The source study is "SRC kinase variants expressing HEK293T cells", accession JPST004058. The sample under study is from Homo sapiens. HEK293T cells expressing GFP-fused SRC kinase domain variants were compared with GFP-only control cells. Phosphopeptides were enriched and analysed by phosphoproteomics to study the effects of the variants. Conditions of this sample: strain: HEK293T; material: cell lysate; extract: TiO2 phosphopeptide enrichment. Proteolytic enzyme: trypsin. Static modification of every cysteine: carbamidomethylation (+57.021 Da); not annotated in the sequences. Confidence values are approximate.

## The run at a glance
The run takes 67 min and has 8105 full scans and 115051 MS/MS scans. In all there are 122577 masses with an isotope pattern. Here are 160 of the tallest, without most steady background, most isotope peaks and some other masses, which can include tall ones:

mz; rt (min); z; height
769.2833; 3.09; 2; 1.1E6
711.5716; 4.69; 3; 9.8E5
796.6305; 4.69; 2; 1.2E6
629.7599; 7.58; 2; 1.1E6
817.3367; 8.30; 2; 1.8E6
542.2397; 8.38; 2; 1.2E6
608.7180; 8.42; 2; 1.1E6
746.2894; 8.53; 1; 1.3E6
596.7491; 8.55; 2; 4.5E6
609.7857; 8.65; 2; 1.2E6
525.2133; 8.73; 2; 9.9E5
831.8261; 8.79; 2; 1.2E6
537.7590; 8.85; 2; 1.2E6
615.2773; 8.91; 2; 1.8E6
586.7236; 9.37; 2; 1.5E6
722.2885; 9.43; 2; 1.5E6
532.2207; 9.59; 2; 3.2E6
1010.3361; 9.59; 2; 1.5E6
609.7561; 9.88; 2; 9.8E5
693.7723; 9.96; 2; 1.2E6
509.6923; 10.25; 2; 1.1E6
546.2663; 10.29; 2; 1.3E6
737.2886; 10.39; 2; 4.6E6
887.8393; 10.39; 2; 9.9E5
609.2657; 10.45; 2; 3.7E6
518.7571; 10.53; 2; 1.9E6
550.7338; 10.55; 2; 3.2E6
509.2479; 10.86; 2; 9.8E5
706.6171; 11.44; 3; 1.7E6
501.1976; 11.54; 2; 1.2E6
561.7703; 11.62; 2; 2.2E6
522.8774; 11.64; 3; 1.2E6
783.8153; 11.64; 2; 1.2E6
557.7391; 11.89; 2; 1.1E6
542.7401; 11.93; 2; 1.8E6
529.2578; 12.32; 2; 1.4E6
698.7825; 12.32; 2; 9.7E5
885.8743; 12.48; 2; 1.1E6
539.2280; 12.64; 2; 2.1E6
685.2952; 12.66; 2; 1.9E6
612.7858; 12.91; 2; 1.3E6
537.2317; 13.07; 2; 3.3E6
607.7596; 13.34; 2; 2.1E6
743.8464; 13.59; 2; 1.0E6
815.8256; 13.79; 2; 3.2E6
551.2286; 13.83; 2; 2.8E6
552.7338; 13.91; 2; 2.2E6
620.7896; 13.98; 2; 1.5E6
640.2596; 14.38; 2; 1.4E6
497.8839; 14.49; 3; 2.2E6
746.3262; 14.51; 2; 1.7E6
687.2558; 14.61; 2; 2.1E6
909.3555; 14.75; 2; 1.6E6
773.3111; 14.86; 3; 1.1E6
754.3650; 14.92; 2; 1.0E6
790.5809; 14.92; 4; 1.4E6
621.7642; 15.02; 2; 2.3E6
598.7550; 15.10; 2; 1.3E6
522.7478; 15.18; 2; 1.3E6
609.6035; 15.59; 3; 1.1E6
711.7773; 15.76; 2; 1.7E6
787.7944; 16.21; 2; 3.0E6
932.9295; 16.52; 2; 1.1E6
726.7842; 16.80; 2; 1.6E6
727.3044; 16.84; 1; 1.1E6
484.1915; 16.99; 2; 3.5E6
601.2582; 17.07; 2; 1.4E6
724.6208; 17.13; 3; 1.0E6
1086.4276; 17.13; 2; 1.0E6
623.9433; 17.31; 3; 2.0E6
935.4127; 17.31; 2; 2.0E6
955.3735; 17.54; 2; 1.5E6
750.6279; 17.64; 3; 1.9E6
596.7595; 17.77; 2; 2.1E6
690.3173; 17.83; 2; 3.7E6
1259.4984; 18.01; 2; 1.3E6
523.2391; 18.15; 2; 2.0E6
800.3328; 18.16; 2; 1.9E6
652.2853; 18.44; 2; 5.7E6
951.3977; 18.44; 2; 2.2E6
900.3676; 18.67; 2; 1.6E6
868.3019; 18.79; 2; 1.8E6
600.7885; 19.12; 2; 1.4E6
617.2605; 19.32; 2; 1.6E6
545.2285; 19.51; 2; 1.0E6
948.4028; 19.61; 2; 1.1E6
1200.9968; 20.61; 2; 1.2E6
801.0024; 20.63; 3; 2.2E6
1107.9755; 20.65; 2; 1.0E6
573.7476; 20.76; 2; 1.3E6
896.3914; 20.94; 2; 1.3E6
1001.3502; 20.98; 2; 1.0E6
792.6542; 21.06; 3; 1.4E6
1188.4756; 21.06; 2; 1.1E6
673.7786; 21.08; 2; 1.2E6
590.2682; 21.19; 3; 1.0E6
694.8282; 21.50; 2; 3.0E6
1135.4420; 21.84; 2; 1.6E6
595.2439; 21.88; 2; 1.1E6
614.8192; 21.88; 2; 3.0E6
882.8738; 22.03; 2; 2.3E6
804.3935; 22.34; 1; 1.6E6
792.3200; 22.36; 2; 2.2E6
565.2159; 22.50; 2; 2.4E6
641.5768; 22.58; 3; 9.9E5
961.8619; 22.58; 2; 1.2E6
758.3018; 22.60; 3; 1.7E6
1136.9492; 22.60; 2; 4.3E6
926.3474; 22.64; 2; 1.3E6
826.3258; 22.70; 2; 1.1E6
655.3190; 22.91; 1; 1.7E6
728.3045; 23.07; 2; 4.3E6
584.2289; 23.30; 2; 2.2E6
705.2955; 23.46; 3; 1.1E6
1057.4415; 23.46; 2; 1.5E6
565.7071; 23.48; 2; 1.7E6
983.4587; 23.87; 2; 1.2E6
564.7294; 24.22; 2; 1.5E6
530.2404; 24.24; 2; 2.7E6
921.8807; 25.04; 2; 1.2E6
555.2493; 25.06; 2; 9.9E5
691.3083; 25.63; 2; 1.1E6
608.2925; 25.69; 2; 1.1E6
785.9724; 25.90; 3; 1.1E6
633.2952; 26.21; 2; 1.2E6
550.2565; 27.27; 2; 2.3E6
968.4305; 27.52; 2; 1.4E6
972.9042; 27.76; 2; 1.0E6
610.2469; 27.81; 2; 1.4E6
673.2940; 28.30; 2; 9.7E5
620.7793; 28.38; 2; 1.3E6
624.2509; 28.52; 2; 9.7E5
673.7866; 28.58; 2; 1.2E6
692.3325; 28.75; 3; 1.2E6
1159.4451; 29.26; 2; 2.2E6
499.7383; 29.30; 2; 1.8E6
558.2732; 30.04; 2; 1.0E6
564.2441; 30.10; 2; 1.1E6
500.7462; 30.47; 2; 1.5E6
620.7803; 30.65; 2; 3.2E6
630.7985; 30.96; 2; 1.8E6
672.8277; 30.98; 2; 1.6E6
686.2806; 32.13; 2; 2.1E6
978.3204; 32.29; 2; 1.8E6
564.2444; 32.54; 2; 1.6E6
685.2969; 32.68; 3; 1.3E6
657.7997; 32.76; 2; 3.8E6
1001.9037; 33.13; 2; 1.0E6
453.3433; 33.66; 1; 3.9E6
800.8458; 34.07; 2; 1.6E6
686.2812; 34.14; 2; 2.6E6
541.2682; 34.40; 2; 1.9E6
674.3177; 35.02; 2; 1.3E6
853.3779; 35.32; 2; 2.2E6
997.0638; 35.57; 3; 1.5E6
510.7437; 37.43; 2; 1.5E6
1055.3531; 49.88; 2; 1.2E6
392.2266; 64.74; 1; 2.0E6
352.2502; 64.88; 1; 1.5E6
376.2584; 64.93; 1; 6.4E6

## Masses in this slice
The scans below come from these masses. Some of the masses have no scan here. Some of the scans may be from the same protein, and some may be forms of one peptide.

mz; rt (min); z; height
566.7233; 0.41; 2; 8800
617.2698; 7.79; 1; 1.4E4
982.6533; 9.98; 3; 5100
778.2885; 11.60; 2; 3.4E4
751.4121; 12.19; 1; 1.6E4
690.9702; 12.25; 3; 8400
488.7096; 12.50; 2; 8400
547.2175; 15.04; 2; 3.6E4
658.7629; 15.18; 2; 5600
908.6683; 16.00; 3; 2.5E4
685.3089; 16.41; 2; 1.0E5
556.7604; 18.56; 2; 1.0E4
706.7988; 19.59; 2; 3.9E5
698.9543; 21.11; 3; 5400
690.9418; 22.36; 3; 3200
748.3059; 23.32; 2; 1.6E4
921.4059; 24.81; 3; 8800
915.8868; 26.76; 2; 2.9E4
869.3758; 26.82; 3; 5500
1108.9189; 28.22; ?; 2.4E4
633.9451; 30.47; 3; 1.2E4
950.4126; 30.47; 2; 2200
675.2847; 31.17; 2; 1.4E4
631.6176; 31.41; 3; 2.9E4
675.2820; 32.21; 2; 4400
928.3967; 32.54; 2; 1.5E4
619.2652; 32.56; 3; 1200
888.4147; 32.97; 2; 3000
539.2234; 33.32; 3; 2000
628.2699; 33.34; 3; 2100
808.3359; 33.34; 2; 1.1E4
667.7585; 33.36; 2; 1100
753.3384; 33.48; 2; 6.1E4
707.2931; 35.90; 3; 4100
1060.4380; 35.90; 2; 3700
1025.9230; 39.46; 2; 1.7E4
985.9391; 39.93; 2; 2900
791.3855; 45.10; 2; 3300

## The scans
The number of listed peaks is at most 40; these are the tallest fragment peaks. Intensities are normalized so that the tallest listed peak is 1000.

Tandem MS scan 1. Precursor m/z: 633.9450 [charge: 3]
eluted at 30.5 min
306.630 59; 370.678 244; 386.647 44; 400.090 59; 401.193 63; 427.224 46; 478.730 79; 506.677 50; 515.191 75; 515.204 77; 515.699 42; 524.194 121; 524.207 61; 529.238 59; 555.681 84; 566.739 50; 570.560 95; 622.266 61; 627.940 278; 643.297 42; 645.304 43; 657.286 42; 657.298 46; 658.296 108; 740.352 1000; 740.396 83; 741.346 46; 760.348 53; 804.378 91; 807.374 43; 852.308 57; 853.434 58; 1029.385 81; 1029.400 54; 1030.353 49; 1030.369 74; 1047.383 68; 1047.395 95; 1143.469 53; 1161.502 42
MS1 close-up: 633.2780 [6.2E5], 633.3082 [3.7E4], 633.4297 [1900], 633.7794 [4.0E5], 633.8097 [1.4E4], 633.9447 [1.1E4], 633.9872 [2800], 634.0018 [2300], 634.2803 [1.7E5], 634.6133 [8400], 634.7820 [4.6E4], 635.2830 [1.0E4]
Proposed sequence: QRDQEFY[Phospho]IPY[Phospho]RPK, 0.90
Source protein: ATP-dependent RNA helicase DDX54 (DDX54, Q8TDD1)
Ion assignments:
ion	m/z
y5++	370.678
y6++	427.224
b7-H2O++	515.191
b7++	524.194
int RDQE	529.238
y8++	622.266
p-H2O+++	627.940
y4	643.297
b5	657.298
y5	740.352
b6	804.378
y6	853.434
b7-H2O	1029.385
b7-NH3	1030.369
b7	1047.395
b8-NH3	1143.469

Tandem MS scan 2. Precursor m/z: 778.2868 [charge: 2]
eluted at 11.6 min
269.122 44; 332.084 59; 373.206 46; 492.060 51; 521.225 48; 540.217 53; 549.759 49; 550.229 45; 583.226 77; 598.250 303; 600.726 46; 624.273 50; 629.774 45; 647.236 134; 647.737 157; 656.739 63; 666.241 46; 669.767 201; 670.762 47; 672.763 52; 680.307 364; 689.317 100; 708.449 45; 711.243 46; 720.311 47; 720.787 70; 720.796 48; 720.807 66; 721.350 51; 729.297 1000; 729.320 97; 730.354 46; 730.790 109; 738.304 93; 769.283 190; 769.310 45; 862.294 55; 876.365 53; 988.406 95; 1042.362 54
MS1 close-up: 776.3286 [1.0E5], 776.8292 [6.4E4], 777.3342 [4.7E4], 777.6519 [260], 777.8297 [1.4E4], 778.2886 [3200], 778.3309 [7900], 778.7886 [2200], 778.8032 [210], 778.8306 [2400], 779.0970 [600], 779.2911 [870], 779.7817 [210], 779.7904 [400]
Proposed sequence: not identified

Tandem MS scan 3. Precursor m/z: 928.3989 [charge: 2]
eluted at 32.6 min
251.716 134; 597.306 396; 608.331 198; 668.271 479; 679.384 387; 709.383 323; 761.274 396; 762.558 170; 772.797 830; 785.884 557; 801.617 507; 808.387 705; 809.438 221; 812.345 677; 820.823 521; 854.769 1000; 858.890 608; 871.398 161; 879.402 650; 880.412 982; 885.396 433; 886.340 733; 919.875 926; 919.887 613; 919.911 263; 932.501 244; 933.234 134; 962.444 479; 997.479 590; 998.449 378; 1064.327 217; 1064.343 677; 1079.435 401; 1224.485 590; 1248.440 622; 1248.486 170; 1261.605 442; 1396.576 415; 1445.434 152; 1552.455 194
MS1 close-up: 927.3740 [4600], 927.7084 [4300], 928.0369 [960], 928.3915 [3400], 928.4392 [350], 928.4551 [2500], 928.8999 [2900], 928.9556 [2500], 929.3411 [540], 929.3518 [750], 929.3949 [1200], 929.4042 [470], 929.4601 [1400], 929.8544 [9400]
Proposed sequence: AYHNS[Phospho]PAY[Phospho]LAYINAK, 0.30; else AY[Phospho]HNS[Phospho]PAYLAYINAK, 0.25
Localization is not certain.
Source protein: SWI/SNF-related matrix-associated actin-dependent regulator of chromatin subfamily E member 1 (SMARCE1, Q969G3), if the peptide is right
Ion assignments, taking the likeliest candidate:
ion	m/z
y5	608.331
y6	679.384
p-H3PO4++	879.402
p-NH3++	919.887
b8	1064.327
b9-H3PO4	1079.435
b10	1248.440

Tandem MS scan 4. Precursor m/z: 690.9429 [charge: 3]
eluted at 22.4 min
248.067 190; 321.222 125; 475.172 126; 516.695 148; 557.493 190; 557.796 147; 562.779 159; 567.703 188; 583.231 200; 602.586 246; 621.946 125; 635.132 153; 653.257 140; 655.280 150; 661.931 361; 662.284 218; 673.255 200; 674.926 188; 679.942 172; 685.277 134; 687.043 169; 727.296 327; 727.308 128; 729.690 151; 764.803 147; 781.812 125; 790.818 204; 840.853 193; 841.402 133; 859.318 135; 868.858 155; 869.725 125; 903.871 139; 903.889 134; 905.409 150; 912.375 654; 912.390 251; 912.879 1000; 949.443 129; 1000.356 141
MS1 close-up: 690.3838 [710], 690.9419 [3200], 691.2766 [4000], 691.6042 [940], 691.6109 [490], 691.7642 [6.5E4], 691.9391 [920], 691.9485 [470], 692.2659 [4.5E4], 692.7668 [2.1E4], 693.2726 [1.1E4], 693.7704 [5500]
Proposed sequence: SCSGVEFSTSGHAY[Phospho]TDTGK, 0.45
Source protein: Non-selective voltage-gated ion channel VDAC3 (VDAC3, Q9Y277), if the peptide is right
Ion assignments:
ion	m/z
b2	248.067
y18+++	661.931
p-NH3+++	685.277
y14-H2O++	781.812
y14++	790.818
y16++	868.858
y17-NH3++	903.871
y17++	912.375
y17++ isotope	912.879

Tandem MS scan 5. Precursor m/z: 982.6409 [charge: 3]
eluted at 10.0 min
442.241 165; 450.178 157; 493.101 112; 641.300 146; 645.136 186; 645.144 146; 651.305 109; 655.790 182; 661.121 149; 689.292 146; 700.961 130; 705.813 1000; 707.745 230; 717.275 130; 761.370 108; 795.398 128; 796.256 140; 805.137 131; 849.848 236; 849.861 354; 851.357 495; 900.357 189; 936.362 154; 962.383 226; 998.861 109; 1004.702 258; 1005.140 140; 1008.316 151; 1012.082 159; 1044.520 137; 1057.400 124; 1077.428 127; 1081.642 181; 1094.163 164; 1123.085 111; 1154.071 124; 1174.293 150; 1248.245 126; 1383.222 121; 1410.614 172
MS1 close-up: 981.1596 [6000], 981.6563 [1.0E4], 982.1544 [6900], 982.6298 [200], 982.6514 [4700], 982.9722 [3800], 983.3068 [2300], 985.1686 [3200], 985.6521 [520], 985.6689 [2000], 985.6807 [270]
Proposed sequence: no reliable match

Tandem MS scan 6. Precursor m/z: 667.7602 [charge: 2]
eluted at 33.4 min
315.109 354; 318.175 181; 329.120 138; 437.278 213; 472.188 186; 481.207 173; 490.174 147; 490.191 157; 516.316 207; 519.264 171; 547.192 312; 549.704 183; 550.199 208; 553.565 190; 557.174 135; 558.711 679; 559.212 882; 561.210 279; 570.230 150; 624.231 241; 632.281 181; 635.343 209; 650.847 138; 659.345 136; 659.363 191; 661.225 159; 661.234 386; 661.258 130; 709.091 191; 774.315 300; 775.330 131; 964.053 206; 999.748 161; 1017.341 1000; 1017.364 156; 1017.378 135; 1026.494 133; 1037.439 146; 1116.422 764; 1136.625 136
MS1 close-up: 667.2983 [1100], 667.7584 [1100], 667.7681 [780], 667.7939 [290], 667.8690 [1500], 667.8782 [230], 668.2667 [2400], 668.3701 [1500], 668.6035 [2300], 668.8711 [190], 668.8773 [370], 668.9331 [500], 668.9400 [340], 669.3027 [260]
Proposed sequence: AFVY[Phospho]INEY[Phospho]R, 0.90
Source protein: Histone-lysine N-methyltransferase SUV39H1 (SUV39H1, O43463)
Ion assignments:
ion	m/z
b3	318.175
int FVY[Phospho]	490.174
y3	547.192
y7-H2O++	549.704
y7-NH3++	550.199
y7++	558.711
y7++ isotope	559.212
b4	561.210
int VY[Phospho]IN	570.230
y4	661.234
y5	774.315
y6	1017.341
y7	1116.422

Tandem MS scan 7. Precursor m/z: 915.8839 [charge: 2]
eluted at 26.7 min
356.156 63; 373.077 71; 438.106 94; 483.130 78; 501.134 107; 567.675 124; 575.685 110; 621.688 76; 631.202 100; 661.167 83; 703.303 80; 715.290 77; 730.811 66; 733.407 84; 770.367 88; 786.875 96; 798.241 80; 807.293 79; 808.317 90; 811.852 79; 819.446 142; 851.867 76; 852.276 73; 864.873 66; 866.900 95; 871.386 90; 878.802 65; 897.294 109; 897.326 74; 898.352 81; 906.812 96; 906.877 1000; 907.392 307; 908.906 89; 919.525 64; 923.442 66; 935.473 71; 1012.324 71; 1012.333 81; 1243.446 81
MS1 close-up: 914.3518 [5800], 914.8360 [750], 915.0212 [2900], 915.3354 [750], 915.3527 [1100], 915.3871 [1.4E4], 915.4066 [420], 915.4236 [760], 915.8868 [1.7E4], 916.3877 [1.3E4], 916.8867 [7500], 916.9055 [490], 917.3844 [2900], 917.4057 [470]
Proposed sequence: EY[Phospho]QCHVDSCLQLAK, 0.90
Source protein: BRCA1-A complex subunit RAP80 (UIMC1, Q96RL1)
Ion assignments:
ion	m/z
b2	373.077
b3-H2O	483.130
b3	501.134
b9-NH3++	621.688
b4	661.167
b5	798.241
y7	819.446
p-H3PO4++	866.900
b6	897.294
p-H2O++	906.877
b7	1012.324

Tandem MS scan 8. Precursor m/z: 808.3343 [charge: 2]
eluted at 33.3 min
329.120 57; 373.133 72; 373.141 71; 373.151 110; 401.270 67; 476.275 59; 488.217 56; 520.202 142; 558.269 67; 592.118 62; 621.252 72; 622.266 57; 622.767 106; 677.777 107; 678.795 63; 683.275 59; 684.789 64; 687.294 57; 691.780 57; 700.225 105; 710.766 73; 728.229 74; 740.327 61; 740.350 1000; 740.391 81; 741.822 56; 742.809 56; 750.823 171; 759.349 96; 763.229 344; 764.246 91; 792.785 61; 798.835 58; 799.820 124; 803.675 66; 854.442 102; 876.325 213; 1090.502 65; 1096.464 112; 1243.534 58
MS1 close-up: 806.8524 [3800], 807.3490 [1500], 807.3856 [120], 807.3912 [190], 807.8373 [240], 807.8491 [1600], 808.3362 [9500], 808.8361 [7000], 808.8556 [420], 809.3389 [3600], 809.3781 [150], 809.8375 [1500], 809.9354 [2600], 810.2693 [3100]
Compared with scan 1, the neutral mass is about 284.16 Da lighter. Shared peaks include that scan's y5 and y8++. Shifted by that mass: that scan's b5 to 373.133 (b3 here), b7 to 763.229 (b5 here).
Proposed sequence: DQEFY[Phospho]IPY[Phospho]RPK, 0.99
Source protein: ATP-dependent RNA helicase DDX54 (DDX54, Q8TDD1)
Ion assignments:
ion	m/z
b3	373.133
b4	520.202
y8++	622.266
y9-H2O++	677.777
y5	740.350
y10-H2O++	741.822
y10++	750.823
p-H3PO4++	759.349
b5	763.229
p-NH3++	799.820
b6	876.325
y7	1096.464
y8	1243.534

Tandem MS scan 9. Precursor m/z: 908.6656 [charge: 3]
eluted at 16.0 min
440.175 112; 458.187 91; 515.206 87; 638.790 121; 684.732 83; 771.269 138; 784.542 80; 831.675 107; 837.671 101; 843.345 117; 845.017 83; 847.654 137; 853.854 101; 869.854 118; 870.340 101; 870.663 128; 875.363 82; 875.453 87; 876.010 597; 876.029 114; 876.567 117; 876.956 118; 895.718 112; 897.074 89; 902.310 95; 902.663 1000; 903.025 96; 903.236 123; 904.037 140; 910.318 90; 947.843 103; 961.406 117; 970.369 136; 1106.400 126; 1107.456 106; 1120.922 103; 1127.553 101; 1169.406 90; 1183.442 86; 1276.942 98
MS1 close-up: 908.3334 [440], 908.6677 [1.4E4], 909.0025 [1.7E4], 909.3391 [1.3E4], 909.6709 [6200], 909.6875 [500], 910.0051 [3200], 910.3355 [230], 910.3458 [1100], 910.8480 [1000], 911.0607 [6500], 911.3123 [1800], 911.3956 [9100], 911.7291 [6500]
Proposed sequence: EGEAAGGDHETES[Phospho]TS[Phospho]DKETDIDDR, 0.30; else EGEAAGGDHETES[Phospho]TSDKET[Phospho]DIDDR, 0.20; else EGEAAGGDHETESTS[Phospho]DKET[Phospho]DIDDR, 0.15; else EGEAAGGDHETES[Phospho]T[Phospho]SDKETDIDDR, 0.05
Localization is not certain.
Source protein: Phosphatidate cytidylyltransferase 1 (CDS1, Q92903), if the peptide is right
Ion assignments, taking the likeliest candidate:
ion	m/z
b5-H2O	440.175
b5	458.187
b6	515.206
y12++	771.269
p-H2O+++	902.663
y16-H3PO4++	970.369
y20++	1169.406
b12	1183.442

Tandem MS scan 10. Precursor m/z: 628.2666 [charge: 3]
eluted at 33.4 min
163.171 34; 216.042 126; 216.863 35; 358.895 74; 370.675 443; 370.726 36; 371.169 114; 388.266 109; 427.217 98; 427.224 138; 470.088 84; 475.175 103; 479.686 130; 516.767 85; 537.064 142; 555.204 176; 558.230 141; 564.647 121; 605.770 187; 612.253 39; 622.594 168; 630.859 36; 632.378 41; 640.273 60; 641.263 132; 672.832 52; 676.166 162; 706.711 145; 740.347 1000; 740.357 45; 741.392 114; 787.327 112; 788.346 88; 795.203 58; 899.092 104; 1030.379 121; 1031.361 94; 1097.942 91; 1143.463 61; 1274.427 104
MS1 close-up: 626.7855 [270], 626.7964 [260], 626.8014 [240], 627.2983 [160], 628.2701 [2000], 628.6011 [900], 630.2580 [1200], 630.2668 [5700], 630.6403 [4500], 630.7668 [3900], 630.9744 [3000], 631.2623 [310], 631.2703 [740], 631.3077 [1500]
Against scan 1, this peptide measures about 17.04 Da lighter. Shared peaks include that scan's y5, y5++ and y6++. Moved by the same mass: that scan's b5 to 640.273, b6 to 787.327, b7 to 1030.379.
Proposed sequence: [Gln->pyro-Glu]-QRDQEFY[Phospho]IPY[Phospho]RPK, 0.70
Source protein: ATP-dependent RNA helicase DDX54 (DDX54, Q8TDD1), if the peptide is right
Ion assignments:
ion	m/z
Y(ph) immonium	216.042
y5++	370.675
y6++	427.217
b9-NH3++	612.253
p-NH3+++	622.594
b5	640.273
y5	740.347
b6	787.327
b7	1030.379
b8	1143.463

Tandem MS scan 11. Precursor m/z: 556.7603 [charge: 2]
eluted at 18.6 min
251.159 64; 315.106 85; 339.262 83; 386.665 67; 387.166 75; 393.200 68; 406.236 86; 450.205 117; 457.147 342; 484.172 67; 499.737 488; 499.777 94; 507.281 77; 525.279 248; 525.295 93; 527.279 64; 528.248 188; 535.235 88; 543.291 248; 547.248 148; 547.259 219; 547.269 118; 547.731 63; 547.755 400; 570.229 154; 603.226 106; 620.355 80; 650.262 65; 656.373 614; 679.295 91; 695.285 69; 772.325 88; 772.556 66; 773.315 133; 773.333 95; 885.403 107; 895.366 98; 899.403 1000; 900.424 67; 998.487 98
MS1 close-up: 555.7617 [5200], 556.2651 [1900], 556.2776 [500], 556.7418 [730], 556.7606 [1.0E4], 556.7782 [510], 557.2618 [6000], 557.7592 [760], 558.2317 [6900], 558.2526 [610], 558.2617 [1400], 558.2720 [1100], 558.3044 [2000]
Proposed sequence: GGVY[Phospho]LHTSAK, 0.99
Source protein: TBC1 domain family member 17 (TBC1D17, Q9HA65)
Ion assignments:
ion	m/z
y4	406.236
y7++	450.205
b4	457.147
y8++	499.737
y5-H2O	525.279
y9++	528.248
y5	543.291
p-H2O++	547.755
b5	570.229
y6	656.373
b8	895.366
y7	899.403
y8	998.487

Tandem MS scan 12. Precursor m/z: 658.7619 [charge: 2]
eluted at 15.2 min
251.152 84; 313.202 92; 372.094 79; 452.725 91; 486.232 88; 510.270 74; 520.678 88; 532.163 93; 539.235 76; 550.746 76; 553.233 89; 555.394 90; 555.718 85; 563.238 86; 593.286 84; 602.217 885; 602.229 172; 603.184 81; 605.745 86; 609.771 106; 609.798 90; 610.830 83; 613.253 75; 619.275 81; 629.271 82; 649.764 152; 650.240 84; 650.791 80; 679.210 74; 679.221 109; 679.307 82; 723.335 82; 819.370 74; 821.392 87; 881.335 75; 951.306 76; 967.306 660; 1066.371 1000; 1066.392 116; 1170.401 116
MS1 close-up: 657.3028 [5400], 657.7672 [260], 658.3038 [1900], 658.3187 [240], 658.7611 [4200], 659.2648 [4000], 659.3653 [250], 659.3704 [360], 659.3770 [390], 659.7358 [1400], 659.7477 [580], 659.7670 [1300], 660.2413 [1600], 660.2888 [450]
Proposed sequence: IHVCQY[Phospho]CEK, 0.99
Source protein: Zinc finger protein 131 (ZNF131, P52739)
Ion assignments:
ion	m/z
b2	251.152
int QY[Phospho]	372.094
y8++	602.217
p-H3PO4++	609.771
p-H2O++	649.764
p-NH3++	650.240
y4	679.221
b6	881.335
y6	967.306
y7	1066.371
b8	1170.401

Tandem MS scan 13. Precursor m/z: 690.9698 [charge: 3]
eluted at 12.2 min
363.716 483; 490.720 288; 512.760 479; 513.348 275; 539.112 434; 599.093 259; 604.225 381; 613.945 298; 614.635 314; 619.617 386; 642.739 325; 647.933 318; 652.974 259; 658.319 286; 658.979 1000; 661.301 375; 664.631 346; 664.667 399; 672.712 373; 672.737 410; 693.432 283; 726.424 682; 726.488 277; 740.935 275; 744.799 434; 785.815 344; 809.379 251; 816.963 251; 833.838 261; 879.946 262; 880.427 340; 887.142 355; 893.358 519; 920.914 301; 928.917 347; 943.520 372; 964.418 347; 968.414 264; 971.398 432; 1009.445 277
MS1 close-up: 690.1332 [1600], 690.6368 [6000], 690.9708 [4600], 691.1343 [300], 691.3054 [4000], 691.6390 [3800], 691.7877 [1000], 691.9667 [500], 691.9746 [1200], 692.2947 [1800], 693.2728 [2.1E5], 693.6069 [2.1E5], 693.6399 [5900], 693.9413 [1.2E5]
Proposed sequence: KGVTECY[Phospho]ECHPKPTQR via the M+1 peak, 0.30
Source protein: SUMO-activating enzyme subunit 2 (UBA2, Q9UBT2), if the peptide is right
Ion assignments:
ion	m/z
y6++	363.716
y15+++	647.933
b10++	672.737
y6	726.424
b13++	833.838
y13++	893.358
y15++	971.398

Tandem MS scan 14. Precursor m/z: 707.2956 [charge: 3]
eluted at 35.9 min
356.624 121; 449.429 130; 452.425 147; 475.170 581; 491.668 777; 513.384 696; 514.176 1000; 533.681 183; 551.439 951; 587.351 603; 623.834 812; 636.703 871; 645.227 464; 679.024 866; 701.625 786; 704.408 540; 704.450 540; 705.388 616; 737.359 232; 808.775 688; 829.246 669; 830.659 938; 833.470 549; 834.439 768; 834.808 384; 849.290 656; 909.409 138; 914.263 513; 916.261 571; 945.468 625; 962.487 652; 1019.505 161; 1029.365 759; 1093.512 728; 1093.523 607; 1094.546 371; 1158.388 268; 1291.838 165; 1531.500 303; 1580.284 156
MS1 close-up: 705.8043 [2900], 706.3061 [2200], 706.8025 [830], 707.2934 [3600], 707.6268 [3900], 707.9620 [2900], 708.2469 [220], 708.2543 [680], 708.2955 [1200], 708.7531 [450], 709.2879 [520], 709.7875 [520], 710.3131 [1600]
Proposed sequence: HAMY[Phospho]CNGLMEEDTVLTR, 0.90
Source protein: BRCA1-A complex subunit RAP80 (UIMC1, Q96RL1)
Ion assignments:
ion	m/z
b8++	514.176
p-NH3+++	701.625
b7	914.263
y8	962.487
y9	1093.523
b9	1158.388
b12	1531.500

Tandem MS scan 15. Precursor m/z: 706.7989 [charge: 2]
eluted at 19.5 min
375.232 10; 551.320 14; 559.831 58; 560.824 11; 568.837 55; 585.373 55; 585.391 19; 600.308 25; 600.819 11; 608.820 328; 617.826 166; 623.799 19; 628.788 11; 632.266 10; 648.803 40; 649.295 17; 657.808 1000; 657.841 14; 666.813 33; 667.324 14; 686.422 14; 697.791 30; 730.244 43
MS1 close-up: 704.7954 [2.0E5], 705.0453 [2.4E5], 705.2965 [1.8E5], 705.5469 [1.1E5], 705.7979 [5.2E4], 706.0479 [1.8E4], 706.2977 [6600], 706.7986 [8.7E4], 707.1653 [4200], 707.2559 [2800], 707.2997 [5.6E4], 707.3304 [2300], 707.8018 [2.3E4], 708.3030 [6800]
Proposed sequence: QSGTRHTES[Phospho]SSR, 0.15; else QSGTRHTESS[Phospho]SR, 0.15; else QSGTRHTESSS[Phospho]R, 0.15; else QSGTRHT[Phospho]ESSSR, 0.05
Localization is not certain.
Source protein: Filaggrin (FLG, P20930), if the peptide is right
Ion assignments, taking the likeliest candidate:
ion	m/z
p-H3PO4++	657.808
b6	667.324
p-H2O++	697.791

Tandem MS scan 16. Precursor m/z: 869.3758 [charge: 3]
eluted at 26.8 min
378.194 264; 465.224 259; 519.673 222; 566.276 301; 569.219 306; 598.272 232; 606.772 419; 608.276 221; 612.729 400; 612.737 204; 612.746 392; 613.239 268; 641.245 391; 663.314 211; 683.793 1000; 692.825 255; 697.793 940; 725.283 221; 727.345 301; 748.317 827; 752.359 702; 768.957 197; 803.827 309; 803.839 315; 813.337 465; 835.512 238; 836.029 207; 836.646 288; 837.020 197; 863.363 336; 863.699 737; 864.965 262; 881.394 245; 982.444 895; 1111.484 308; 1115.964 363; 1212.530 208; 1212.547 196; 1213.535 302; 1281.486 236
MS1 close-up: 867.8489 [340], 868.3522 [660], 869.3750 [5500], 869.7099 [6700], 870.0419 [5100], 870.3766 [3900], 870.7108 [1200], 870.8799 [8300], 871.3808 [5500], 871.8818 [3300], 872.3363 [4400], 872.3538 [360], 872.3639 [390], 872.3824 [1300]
Proposed sequence: VEHNQSY[Phospho]SQAGITETEWTSGSSK, 0.95
Source protein: Lamina-associated polypeptide 2, isoforms beta/gamma (TMPO, P42167)
Ion assignments:
ion	m/z
y4	378.194
y5	465.224
y6	566.276
y11++	606.772
b5	608.276
b10++	612.737
b10++ isotope	613.239
b11++	641.245
y12++	663.314
b12++	697.793
y14++	727.345
b13++	748.317
y7	752.359
b14-H2O++	803.827
b15++	863.363
p-NH3+++	863.699
y8	881.394
y9	982.444
y10	1111.484
y11	1212.530
y11 isotope	1213.535
b11	1281.486

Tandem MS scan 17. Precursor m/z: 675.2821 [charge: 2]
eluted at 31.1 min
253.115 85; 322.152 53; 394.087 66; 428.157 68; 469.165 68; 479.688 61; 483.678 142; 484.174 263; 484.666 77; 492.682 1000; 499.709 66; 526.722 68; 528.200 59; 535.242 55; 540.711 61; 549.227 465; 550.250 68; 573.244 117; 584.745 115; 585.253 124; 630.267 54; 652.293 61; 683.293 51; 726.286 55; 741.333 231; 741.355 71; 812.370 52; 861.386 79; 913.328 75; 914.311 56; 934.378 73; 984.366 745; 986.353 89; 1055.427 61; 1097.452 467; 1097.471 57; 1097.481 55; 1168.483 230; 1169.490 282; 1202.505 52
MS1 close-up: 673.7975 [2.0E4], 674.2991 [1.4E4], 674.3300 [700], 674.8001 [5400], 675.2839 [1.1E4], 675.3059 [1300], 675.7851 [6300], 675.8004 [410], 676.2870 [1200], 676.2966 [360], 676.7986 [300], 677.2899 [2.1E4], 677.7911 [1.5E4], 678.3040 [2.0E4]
Proposed sequence: AYHNSPAY[Phospho]LAY, 0.99
Source protein: SWI/SNF-related matrix-associated actin-dependent regulator of chromatin subfamily E member 1 (SMARCE1, Q969G3)
Ion assignments:
ion	m/z
y2	253.115
int AY[Phospho]L	428.157
b8-H2O++	483.678
b8-NH3++	484.174
b8++	492.682
b9-NH3++	540.711
b9++	549.227
b5	573.244
b10++	584.745
b6-H2O	652.293
b7	741.333
b8	984.366
b9	1097.452
b10	1168.483
b10 isotope	1169.490

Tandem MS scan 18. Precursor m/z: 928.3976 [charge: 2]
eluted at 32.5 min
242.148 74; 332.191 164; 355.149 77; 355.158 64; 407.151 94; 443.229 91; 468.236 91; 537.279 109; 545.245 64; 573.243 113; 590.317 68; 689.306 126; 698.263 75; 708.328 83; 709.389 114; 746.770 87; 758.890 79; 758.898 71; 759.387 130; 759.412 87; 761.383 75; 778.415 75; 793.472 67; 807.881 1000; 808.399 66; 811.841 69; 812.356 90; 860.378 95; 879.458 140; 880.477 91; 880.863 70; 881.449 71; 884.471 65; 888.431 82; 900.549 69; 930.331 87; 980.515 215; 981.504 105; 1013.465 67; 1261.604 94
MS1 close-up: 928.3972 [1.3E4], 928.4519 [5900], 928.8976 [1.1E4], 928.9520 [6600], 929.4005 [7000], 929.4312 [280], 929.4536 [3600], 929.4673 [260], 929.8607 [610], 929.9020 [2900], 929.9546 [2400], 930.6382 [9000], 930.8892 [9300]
Proposed sequence: AYHNSPAY[Phospho]LAY[Phospho]INAK, 0.45
Source protein: SWI/SNF-related matrix-associated actin-dependent regulator of chromatin subfamily E member 1 (SMARCE1, Q969G3), if the peptide is right
Ion assignments:
ion	m/z
y3	332.191
a5	545.245
b5	573.243

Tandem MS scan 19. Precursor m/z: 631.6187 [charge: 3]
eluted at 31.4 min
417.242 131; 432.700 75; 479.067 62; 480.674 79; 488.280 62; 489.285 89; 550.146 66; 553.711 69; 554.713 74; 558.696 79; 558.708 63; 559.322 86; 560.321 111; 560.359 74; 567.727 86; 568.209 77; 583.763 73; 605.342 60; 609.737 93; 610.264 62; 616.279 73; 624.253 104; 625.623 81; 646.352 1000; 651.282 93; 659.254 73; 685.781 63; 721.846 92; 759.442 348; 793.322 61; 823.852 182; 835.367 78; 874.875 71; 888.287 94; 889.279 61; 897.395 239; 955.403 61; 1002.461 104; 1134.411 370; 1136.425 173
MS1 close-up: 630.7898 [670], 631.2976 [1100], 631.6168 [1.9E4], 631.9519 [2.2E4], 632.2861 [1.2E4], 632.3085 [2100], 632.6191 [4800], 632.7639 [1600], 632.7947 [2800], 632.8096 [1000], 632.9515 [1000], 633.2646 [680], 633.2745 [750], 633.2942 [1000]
Proposed sequence: no confident match

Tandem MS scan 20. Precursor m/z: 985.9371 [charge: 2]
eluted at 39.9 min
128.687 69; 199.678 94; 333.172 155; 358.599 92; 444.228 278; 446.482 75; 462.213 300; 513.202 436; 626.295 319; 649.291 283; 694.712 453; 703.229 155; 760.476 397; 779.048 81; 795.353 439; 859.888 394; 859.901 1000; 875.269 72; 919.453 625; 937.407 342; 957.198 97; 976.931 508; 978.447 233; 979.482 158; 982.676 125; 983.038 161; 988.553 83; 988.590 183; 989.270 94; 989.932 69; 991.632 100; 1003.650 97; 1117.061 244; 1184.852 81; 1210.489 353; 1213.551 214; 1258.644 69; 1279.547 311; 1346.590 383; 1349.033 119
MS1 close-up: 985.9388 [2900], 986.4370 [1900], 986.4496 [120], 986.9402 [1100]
Proposed sequence: DHPYIQY[Phospho]NVLWEEGK, 0.90
Source protein: Symplekin (SYMPK, Q92797)
Ion assignments:
ion	m/z
y3	333.172
y4	462.213
b4	513.202
b5	626.295
y13++	859.901
p-H2O++	976.931
b9	1210.489

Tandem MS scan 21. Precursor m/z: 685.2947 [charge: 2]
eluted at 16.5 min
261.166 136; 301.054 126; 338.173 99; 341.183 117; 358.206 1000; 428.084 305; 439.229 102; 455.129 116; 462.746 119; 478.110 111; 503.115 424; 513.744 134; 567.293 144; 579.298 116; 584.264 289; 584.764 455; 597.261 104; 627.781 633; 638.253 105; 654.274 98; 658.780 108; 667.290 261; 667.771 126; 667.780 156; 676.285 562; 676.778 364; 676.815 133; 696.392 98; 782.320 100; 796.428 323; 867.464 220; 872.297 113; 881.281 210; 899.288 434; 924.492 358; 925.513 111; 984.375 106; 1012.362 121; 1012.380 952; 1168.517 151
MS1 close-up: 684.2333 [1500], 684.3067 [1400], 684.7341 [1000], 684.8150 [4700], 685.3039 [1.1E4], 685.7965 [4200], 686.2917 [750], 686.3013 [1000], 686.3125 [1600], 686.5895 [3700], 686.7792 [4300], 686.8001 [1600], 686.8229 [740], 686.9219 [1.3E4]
Proposed sequence: DSY[Phospho]GATSHLPNK, 0.99
Source protein: PHD finger protein 19 (PHF19, Q5T6S3)
Ion assignments:
ion	m/z
y3-NH3	341.183
y3	358.206
b3-H2O	428.084
int TSHL	439.229
y9++	462.746
b4	503.115
y10++	584.264
y11++	627.781
p-H2O++	676.285
p-NH3++	676.778
y7	796.428
y8	867.464
b8-H2O	881.281
b8	899.288
y9	924.492
a9	984.375
b9	1012.380

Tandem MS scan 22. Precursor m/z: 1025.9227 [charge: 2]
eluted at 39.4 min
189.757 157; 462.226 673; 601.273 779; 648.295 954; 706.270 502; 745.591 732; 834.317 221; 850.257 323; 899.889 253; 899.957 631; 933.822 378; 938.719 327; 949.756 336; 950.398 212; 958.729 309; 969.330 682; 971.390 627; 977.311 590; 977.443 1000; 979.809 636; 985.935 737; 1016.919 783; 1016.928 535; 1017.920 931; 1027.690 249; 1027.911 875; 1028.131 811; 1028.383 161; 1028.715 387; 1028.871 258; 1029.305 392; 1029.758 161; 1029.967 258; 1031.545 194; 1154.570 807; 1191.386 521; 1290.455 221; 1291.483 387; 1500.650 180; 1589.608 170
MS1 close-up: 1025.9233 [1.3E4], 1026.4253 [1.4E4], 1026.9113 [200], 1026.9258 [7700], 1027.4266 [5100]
Compared with scan 20, the neutral mass is about 79.97 Da heavier. Moved by the same mass, divided by the ion's charge: scan 20's b5 to 706.270, b9 to 1290.455, y13++ to 899.889.
Proposed sequence: DHPY[Phospho]IQY[Phospho]NVLWEEGK, 0.99
Source protein: Symplekin (SYMPK, Q92797)
Ion assignments:
ion	m/z
y4	462.226
y5	648.295
b5	706.270
b6	834.317
y13++	899.889
p-H2O++	1016.919
b8	1191.386
b9	1290.455
b11	1589.608

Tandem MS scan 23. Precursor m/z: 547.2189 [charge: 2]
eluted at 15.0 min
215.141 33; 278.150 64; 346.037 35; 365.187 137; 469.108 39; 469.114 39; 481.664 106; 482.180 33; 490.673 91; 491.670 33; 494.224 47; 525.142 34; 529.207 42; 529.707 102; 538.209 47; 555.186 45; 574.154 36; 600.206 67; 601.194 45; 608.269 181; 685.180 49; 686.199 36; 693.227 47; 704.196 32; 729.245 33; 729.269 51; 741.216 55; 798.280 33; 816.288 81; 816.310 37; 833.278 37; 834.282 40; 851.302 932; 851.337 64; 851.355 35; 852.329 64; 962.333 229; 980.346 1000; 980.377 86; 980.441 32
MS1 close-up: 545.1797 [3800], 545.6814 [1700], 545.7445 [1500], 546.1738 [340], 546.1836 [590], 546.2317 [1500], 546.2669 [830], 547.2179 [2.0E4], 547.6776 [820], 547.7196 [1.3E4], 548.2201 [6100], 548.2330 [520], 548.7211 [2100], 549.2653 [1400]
Proposed sequence: IEY[Phospho]NESMK, 0.99
Source protein: SWI/SNF-related matrix-associated actin-dependent regulator of chromatin subfamily E member 1 (SMARCE1, Q969G3)
Ion assignments:
ion	m/z
a2	215.141
y2	278.150
y3	365.187
y7-H2O++	481.664
y7++	490.673
y4	494.224
p-H2O++	538.209
int Y[Phospho]NES	574.154
b4	600.206
y5	608.269
b5	729.245
b6-H2O	798.280
b6	816.288
y6-H2O	833.278
y6-NH3	834.282
y6	851.302
y7-H2O	962.333
y7	980.346

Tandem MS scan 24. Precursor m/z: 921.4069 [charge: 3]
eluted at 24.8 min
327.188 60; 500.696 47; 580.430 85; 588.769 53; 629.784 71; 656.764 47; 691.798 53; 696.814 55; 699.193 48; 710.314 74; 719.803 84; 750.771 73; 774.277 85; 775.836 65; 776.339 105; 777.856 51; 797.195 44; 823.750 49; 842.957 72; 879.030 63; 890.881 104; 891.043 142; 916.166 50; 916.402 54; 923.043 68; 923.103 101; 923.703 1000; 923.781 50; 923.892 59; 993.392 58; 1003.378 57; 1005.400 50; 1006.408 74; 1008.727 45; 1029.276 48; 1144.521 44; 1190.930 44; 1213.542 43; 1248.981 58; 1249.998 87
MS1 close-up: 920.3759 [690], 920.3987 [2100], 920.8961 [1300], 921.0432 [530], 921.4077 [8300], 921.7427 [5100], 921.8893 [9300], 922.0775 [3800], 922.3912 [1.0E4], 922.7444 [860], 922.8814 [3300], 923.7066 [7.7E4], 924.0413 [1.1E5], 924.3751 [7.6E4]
Proposed sequence: RVEHNQSY[Phospho]SQAGITETEWTSGSSK, 0.40
Source protein: Lamina-associated polypeptide 2, isoforms beta/gamma (TMPO, P42167), if the peptide is right
Ion assignments:
ion	m/z
b13++	775.836
b13++ isotope	776.339
b15++	890.881

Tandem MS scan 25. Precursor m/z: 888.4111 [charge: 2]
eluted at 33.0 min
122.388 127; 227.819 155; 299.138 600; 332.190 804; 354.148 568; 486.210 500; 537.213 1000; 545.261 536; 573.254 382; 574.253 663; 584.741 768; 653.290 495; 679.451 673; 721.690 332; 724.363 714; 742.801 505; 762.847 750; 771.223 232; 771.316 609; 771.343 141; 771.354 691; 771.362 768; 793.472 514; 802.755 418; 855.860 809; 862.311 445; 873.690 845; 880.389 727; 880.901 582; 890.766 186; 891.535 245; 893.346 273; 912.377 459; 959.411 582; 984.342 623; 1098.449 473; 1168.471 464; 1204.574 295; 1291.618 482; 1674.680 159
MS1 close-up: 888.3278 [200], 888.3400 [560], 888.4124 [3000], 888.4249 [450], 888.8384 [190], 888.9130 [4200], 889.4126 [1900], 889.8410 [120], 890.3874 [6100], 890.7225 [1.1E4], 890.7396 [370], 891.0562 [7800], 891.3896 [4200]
Proposed sequence: AYHNSPAY[Phospho]LAYINAK, 0.85
Source protein: SWI/SNF-related matrix-associated actin-dependent regulator of chromatin subfamily E member 1 (SMARCE1, Q969G3)
Ion assignments:
ion	m/z
y3	332.190
b3-H2O	354.148
b4	486.210
y9-NH3++	545.261
b10++	584.741
y13-NH3++	762.847
b13-NH3++	771.316
y13++	771.362
b8	984.342
b10	1168.471

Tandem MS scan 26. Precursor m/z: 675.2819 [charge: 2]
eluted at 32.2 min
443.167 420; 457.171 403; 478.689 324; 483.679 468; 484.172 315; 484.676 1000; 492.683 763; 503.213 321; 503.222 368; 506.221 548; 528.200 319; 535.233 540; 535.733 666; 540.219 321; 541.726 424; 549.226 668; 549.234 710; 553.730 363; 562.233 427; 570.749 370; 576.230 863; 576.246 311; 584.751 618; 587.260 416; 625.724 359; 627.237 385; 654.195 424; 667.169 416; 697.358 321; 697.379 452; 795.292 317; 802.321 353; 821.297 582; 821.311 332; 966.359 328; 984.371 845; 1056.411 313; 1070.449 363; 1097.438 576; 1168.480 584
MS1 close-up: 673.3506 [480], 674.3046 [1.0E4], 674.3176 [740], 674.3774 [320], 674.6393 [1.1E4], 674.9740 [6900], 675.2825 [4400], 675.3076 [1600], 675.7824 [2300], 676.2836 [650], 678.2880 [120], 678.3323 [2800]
Same precursor as scan 17. A modification may sit on another residue here, which would move the fragments between the two sites. Shared peaks include scan 17's b8, b8++, b9, b9++, b10 and b10++.
Proposed sequence: AY[Phospho]HNSPAYLAY, 0.95
Source protein: SWI/SNF-related matrix-associated actin-dependent regulator of chromatin subfamily E member 1 (SMARCE1, Q969G3)
Ion assignments:
ion	m/z
b8-H2O++	483.679
b8-NH3++	484.172
b8++	492.683
b9-H2O++	540.219
b9++	549.226
b10-NH3++	576.230
b10++	584.751
y6	697.358
b7	821.297
b8-H2O	966.359
b8	984.371
b9	1097.438
b10	1168.480

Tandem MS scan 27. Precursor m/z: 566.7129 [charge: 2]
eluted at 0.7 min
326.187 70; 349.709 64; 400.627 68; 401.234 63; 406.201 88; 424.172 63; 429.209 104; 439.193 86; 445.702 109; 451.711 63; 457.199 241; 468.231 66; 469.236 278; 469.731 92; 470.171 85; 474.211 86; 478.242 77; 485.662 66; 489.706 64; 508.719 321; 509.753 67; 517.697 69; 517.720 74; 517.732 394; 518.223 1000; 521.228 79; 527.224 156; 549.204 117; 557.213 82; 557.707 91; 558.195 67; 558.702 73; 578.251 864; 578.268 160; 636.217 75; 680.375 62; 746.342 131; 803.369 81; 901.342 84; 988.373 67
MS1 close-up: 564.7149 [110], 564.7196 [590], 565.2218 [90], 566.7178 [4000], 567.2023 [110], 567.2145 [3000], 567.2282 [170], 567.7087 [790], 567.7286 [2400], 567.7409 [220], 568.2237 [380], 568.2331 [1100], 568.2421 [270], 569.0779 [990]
Proposed sequence: GSSGSQVTNS[Phospho]E, 0.35; else GSSGSQVT[Phospho]NSE, 0.20; else GSSGS[Phospho]QVTNSE, 0.15; else GSS[Phospho]GSQVTNSE, 0.05
Localization is not certain.
Source protein: Filaggrin (FLG, P20930), if the peptide is right
Ion assignments, taking the likeliest candidate:
ion	m/z
p-H3PO4++	517.720
p-H2O++	557.707
p-NH3++	558.195
y7-H3PO4	746.342
y8-H3PO4	803.369
y8	901.342
y9	988.373

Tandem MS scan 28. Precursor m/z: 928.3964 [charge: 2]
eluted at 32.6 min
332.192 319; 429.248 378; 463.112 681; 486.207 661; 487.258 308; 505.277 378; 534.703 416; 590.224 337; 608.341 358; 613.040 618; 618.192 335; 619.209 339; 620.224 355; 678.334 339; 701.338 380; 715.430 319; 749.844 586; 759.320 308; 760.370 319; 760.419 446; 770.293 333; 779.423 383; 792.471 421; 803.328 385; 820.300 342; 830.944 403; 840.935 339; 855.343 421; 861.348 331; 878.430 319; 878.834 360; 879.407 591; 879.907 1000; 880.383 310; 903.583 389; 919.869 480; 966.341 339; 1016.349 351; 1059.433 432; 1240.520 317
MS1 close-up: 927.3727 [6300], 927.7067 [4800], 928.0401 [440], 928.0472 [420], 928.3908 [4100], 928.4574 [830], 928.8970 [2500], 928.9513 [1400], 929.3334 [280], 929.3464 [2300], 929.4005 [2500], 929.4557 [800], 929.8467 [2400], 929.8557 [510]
Proposed sequence: AYHNS[Phospho]PAY[Phospho]LAYINAK, 0.85; else AY[Phospho]HNS[Phospho]PAYLAYINAK, 0.05
Localization is not certain.
Source protein: SWI/SNF-related matrix-associated actin-dependent regulator of chromatin subfamily E member 1 (SMARCE1, Q969G3)
Ion assignments, taking the likeliest candidate:
ion	m/z
y3	332.192
b4	486.207
y5	608.341
y7	792.471
b14++	855.343
p-H3PO4++	879.407
p-H3PO4++ isotope	879.907
p-NH3++	919.869
b8-H3PO4	966.341

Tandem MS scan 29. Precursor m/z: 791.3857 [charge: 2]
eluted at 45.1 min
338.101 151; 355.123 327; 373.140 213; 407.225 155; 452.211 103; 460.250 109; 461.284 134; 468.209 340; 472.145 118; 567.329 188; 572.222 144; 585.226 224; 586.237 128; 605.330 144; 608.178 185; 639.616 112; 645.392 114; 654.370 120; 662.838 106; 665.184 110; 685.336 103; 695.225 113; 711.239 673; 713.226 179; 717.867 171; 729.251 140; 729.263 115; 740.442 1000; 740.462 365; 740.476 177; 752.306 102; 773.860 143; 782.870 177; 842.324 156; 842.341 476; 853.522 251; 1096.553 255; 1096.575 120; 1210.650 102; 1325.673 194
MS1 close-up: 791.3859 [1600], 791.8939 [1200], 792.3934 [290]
Proposed sequence: EQDIY[Phospho]LPIANVAR, 0.90
Source protein: Nuclear transcription factor Y subunit beta (NFYB, P25208)
Ion assignments:
ion	m/z
b3-H2O	355.123
b3	373.140
b4-H2O	468.209
y10++	605.330
y11++	662.838
b5-H2O	711.239
y12-H2O++	717.867
b5	729.251
y7	740.442
p-NH3++	782.870
b6	842.341
y8	853.522
y9	1096.553

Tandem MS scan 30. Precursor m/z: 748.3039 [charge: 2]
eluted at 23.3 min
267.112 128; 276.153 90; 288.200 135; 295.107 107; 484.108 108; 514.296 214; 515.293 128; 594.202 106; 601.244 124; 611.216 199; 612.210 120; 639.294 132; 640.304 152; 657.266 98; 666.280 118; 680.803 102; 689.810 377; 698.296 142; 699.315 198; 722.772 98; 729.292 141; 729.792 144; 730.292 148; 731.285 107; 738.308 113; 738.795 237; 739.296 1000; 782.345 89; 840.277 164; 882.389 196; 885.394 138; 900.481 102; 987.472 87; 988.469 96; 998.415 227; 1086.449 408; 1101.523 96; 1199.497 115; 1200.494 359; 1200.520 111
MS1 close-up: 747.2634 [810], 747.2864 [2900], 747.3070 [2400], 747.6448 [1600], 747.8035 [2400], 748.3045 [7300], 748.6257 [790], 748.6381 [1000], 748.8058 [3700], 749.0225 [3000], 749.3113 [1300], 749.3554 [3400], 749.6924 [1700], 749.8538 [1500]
Proposed sequence: QEY[Phospho]LNEYEAEK, 0.90
Source protein: SWI/SNF-related matrix-associated actin-dependent regulator of chromatin subfamily E member 1 (SMARCE1, Q969G3)
Ion assignments:
ion	m/z
y2	276.153
b3-NH3	484.108
y5	639.294
p-H3PO4++	699.315
p-H2O++	739.296
b6-NH3	840.277
y7	882.389

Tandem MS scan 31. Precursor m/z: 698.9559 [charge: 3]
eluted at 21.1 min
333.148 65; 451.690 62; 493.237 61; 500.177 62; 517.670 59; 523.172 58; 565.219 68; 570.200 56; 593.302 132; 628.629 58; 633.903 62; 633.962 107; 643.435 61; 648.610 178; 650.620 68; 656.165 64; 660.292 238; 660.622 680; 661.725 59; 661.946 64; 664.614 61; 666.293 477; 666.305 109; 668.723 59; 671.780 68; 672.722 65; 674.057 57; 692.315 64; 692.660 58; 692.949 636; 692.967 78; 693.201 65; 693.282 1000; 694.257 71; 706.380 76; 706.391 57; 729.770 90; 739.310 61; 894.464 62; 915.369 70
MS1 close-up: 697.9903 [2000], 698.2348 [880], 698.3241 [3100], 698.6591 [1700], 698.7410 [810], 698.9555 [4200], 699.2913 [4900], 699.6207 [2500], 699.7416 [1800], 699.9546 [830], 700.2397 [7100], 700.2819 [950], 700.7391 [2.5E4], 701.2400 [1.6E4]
Proposed sequence: QHCRT[Phospho]PSSS[Phospho]STLAYSPR, 0.20; else QHCRT[Phospho]PSS[Phospho]SSTLAYSPR, 0.20; else QHCRT[Phospho]PS[Phospho]SSSTLAYSPR, 0.15; else QHCRTPSS[Phospho]S[Phospho]STLAYSPR, 0.05
Localization is not certain.
Source protein: E3 ubiquitin-protein ligase TRAF7 (TRAF7, Q6Q0C0), if the peptide is right
Ion assignments, taking the likeliest candidate:
ion	m/z
b5-H3PO4++	333.148
b4-NH3	565.219
y5	593.302
p-H3PO4+++	666.293
p-H2O+++	692.949
p-NH3+++	693.282
y6	706.391
y8	894.464
y15++	915.369

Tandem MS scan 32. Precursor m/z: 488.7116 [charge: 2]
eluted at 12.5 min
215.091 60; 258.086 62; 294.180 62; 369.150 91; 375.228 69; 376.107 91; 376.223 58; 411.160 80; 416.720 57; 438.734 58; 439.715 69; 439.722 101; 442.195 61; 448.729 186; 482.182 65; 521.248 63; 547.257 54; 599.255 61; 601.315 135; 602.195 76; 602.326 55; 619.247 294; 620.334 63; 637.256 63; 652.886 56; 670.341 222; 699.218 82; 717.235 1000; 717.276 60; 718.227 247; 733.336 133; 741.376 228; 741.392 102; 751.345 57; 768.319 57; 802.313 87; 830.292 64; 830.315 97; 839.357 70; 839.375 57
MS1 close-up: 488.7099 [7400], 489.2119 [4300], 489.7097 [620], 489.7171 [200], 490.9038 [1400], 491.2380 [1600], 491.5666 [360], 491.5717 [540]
Proposed sequence: HAS[Phospho]PEDIK, 0.99
Source protein: DnaJ homolog subfamily B member 6 (DNAJB6, O75190)
Ion assignments:
ion	m/z
y3	375.228
b3	376.107
p-H3PO4++	439.722
y5	601.315
b5	602.195
b6-H3PO4	619.247
y6-H3PO4	670.341
b6-H2O	699.218
b6	717.235
y7-H3PO4	741.376
y6	768.319
a7	802.313
b7	830.315
y7	839.357

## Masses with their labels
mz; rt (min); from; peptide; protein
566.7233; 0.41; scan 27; GSSGSQVTNS[Phospho]E (only a guess); FLG, if the peptide is right
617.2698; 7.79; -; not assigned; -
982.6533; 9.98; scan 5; not assigned; -
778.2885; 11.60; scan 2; not assigned; -
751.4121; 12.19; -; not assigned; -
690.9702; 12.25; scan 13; KGVTECY[Phospho]ECHPKPTQR via the M+1 peak (only a guess); UBA2, if the peptide is right
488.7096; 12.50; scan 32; HAS[Phospho]PEDIK; DNAJB6
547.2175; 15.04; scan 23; IEY[Phospho]NESMK; SMARCE1
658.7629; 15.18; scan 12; IHVCQY[Phospho]CEK; ZNF131
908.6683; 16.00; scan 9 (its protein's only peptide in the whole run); EGEAAGGDHETES[Phospho]TS[Phospho]DKETDIDDR (only a guess); CDS1, if the peptide is right (rests on one peptide)
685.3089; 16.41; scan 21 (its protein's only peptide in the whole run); DSY[Phospho]GATSHLPNK; PHF19 (rests on one peptide)
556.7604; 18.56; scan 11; GGVY[Phospho]LHTSAK; TBC1D17
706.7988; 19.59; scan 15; QSGTRHTES[Phospho]SSR (only a guess); FLG, if the peptide is right
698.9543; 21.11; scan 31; QHCRT[Phospho]PSSS[Phospho]STLAYSPR (only a guess); TRAF7, if the peptide is right
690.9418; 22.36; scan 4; SCSGVEFSTSGHAY[Phospho]TDTGK (only a guess); VDAC3, if the peptide is right
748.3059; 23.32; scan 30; QEY[Phospho]LNEYEAEK; SMARCE1
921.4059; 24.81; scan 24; RVEHNQSY[Phospho]SQAGITETEWTSGSSK (only a guess); TMPO, if the peptide is right
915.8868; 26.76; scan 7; EY[Phospho]QCHVDSCLQLAK; UIMC1
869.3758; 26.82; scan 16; VEHNQSY[Phospho]SQAGITETEWTSGSSK; TMPO
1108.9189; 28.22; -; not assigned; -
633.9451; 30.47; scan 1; QRDQEFY[Phospho]IPY[Phospho]RPK; DDX54
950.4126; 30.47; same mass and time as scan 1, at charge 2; QRDQEFY[Phospho]IPY[Phospho]RPK; DDX54
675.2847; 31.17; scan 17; AYHNSPAY[Phospho]LAY; SMARCE1
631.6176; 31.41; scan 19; not assigned; -
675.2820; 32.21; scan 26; AY[Phospho]HNSPAYLAY; SMARCE1
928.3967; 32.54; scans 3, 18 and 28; AYHNS[Phospho]PAY[Phospho]LAYINAK (site uncertain); SMARCE1
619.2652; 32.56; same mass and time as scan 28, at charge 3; AYHNS[Phospho]PAY[Phospho]LAYINAK (site uncertain); SMARCE1
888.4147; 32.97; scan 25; AYHNSPAY[Phospho]LAYINAK; SMARCE1
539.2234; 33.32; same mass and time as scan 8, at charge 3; DQEFY[Phospho]IPY[Phospho]RPK; DDX54
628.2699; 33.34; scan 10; [Gln->pyro-Glu]-QRDQEFY[Phospho]IPY[Phospho]RPK (uncertain); DDX54, if the peptide is right
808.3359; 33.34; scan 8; DQEFY[Phospho]IPY[Phospho]RPK; DDX54
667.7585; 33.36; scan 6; AFVY[Phospho]INEY[Phospho]R; SUV39H1
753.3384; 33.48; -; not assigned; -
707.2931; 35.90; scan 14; HAMY[Phospho]CNGLMEEDTVLTR; UIMC1
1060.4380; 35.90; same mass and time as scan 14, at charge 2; HAMY[Phospho]CNGLMEEDTVLTR; UIMC1
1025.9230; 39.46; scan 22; DHPY[Phospho]IQY[Phospho]NVLWEEGK; SYMPK
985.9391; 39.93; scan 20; DHPYIQY[Phospho]NVLWEEGK; SYMPK
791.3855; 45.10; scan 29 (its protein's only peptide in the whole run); EQDIY[Phospho]LPIANVAR; NFYB (rests on one peptide)

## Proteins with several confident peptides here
- Scans 1 and 8: 2 peptides of ATP-dependent RNA helicase DDX54 (DDX54, Q8TDD1). These scans cover residues 675-687 of its 881 residues. Scan 10 may belong here too.
- Scans 7 and 14: 2 peptides of BRCA1-A complex subunit RAP80 (UIMC1, Q96RL1). These scans cover residues 520-536 and 574-587 of its 719 residues.
- Scans 17, 23, 25, 26, 28 and 30: 4 peptides of SWI/SNF-related matrix-associated actin-dependent regulator of chromatin subfamily E member 1 (SMARCE1, Q969G3). These scans cover residues 113-146 of its 411 residues. Scans 3 and 18 may belong here too.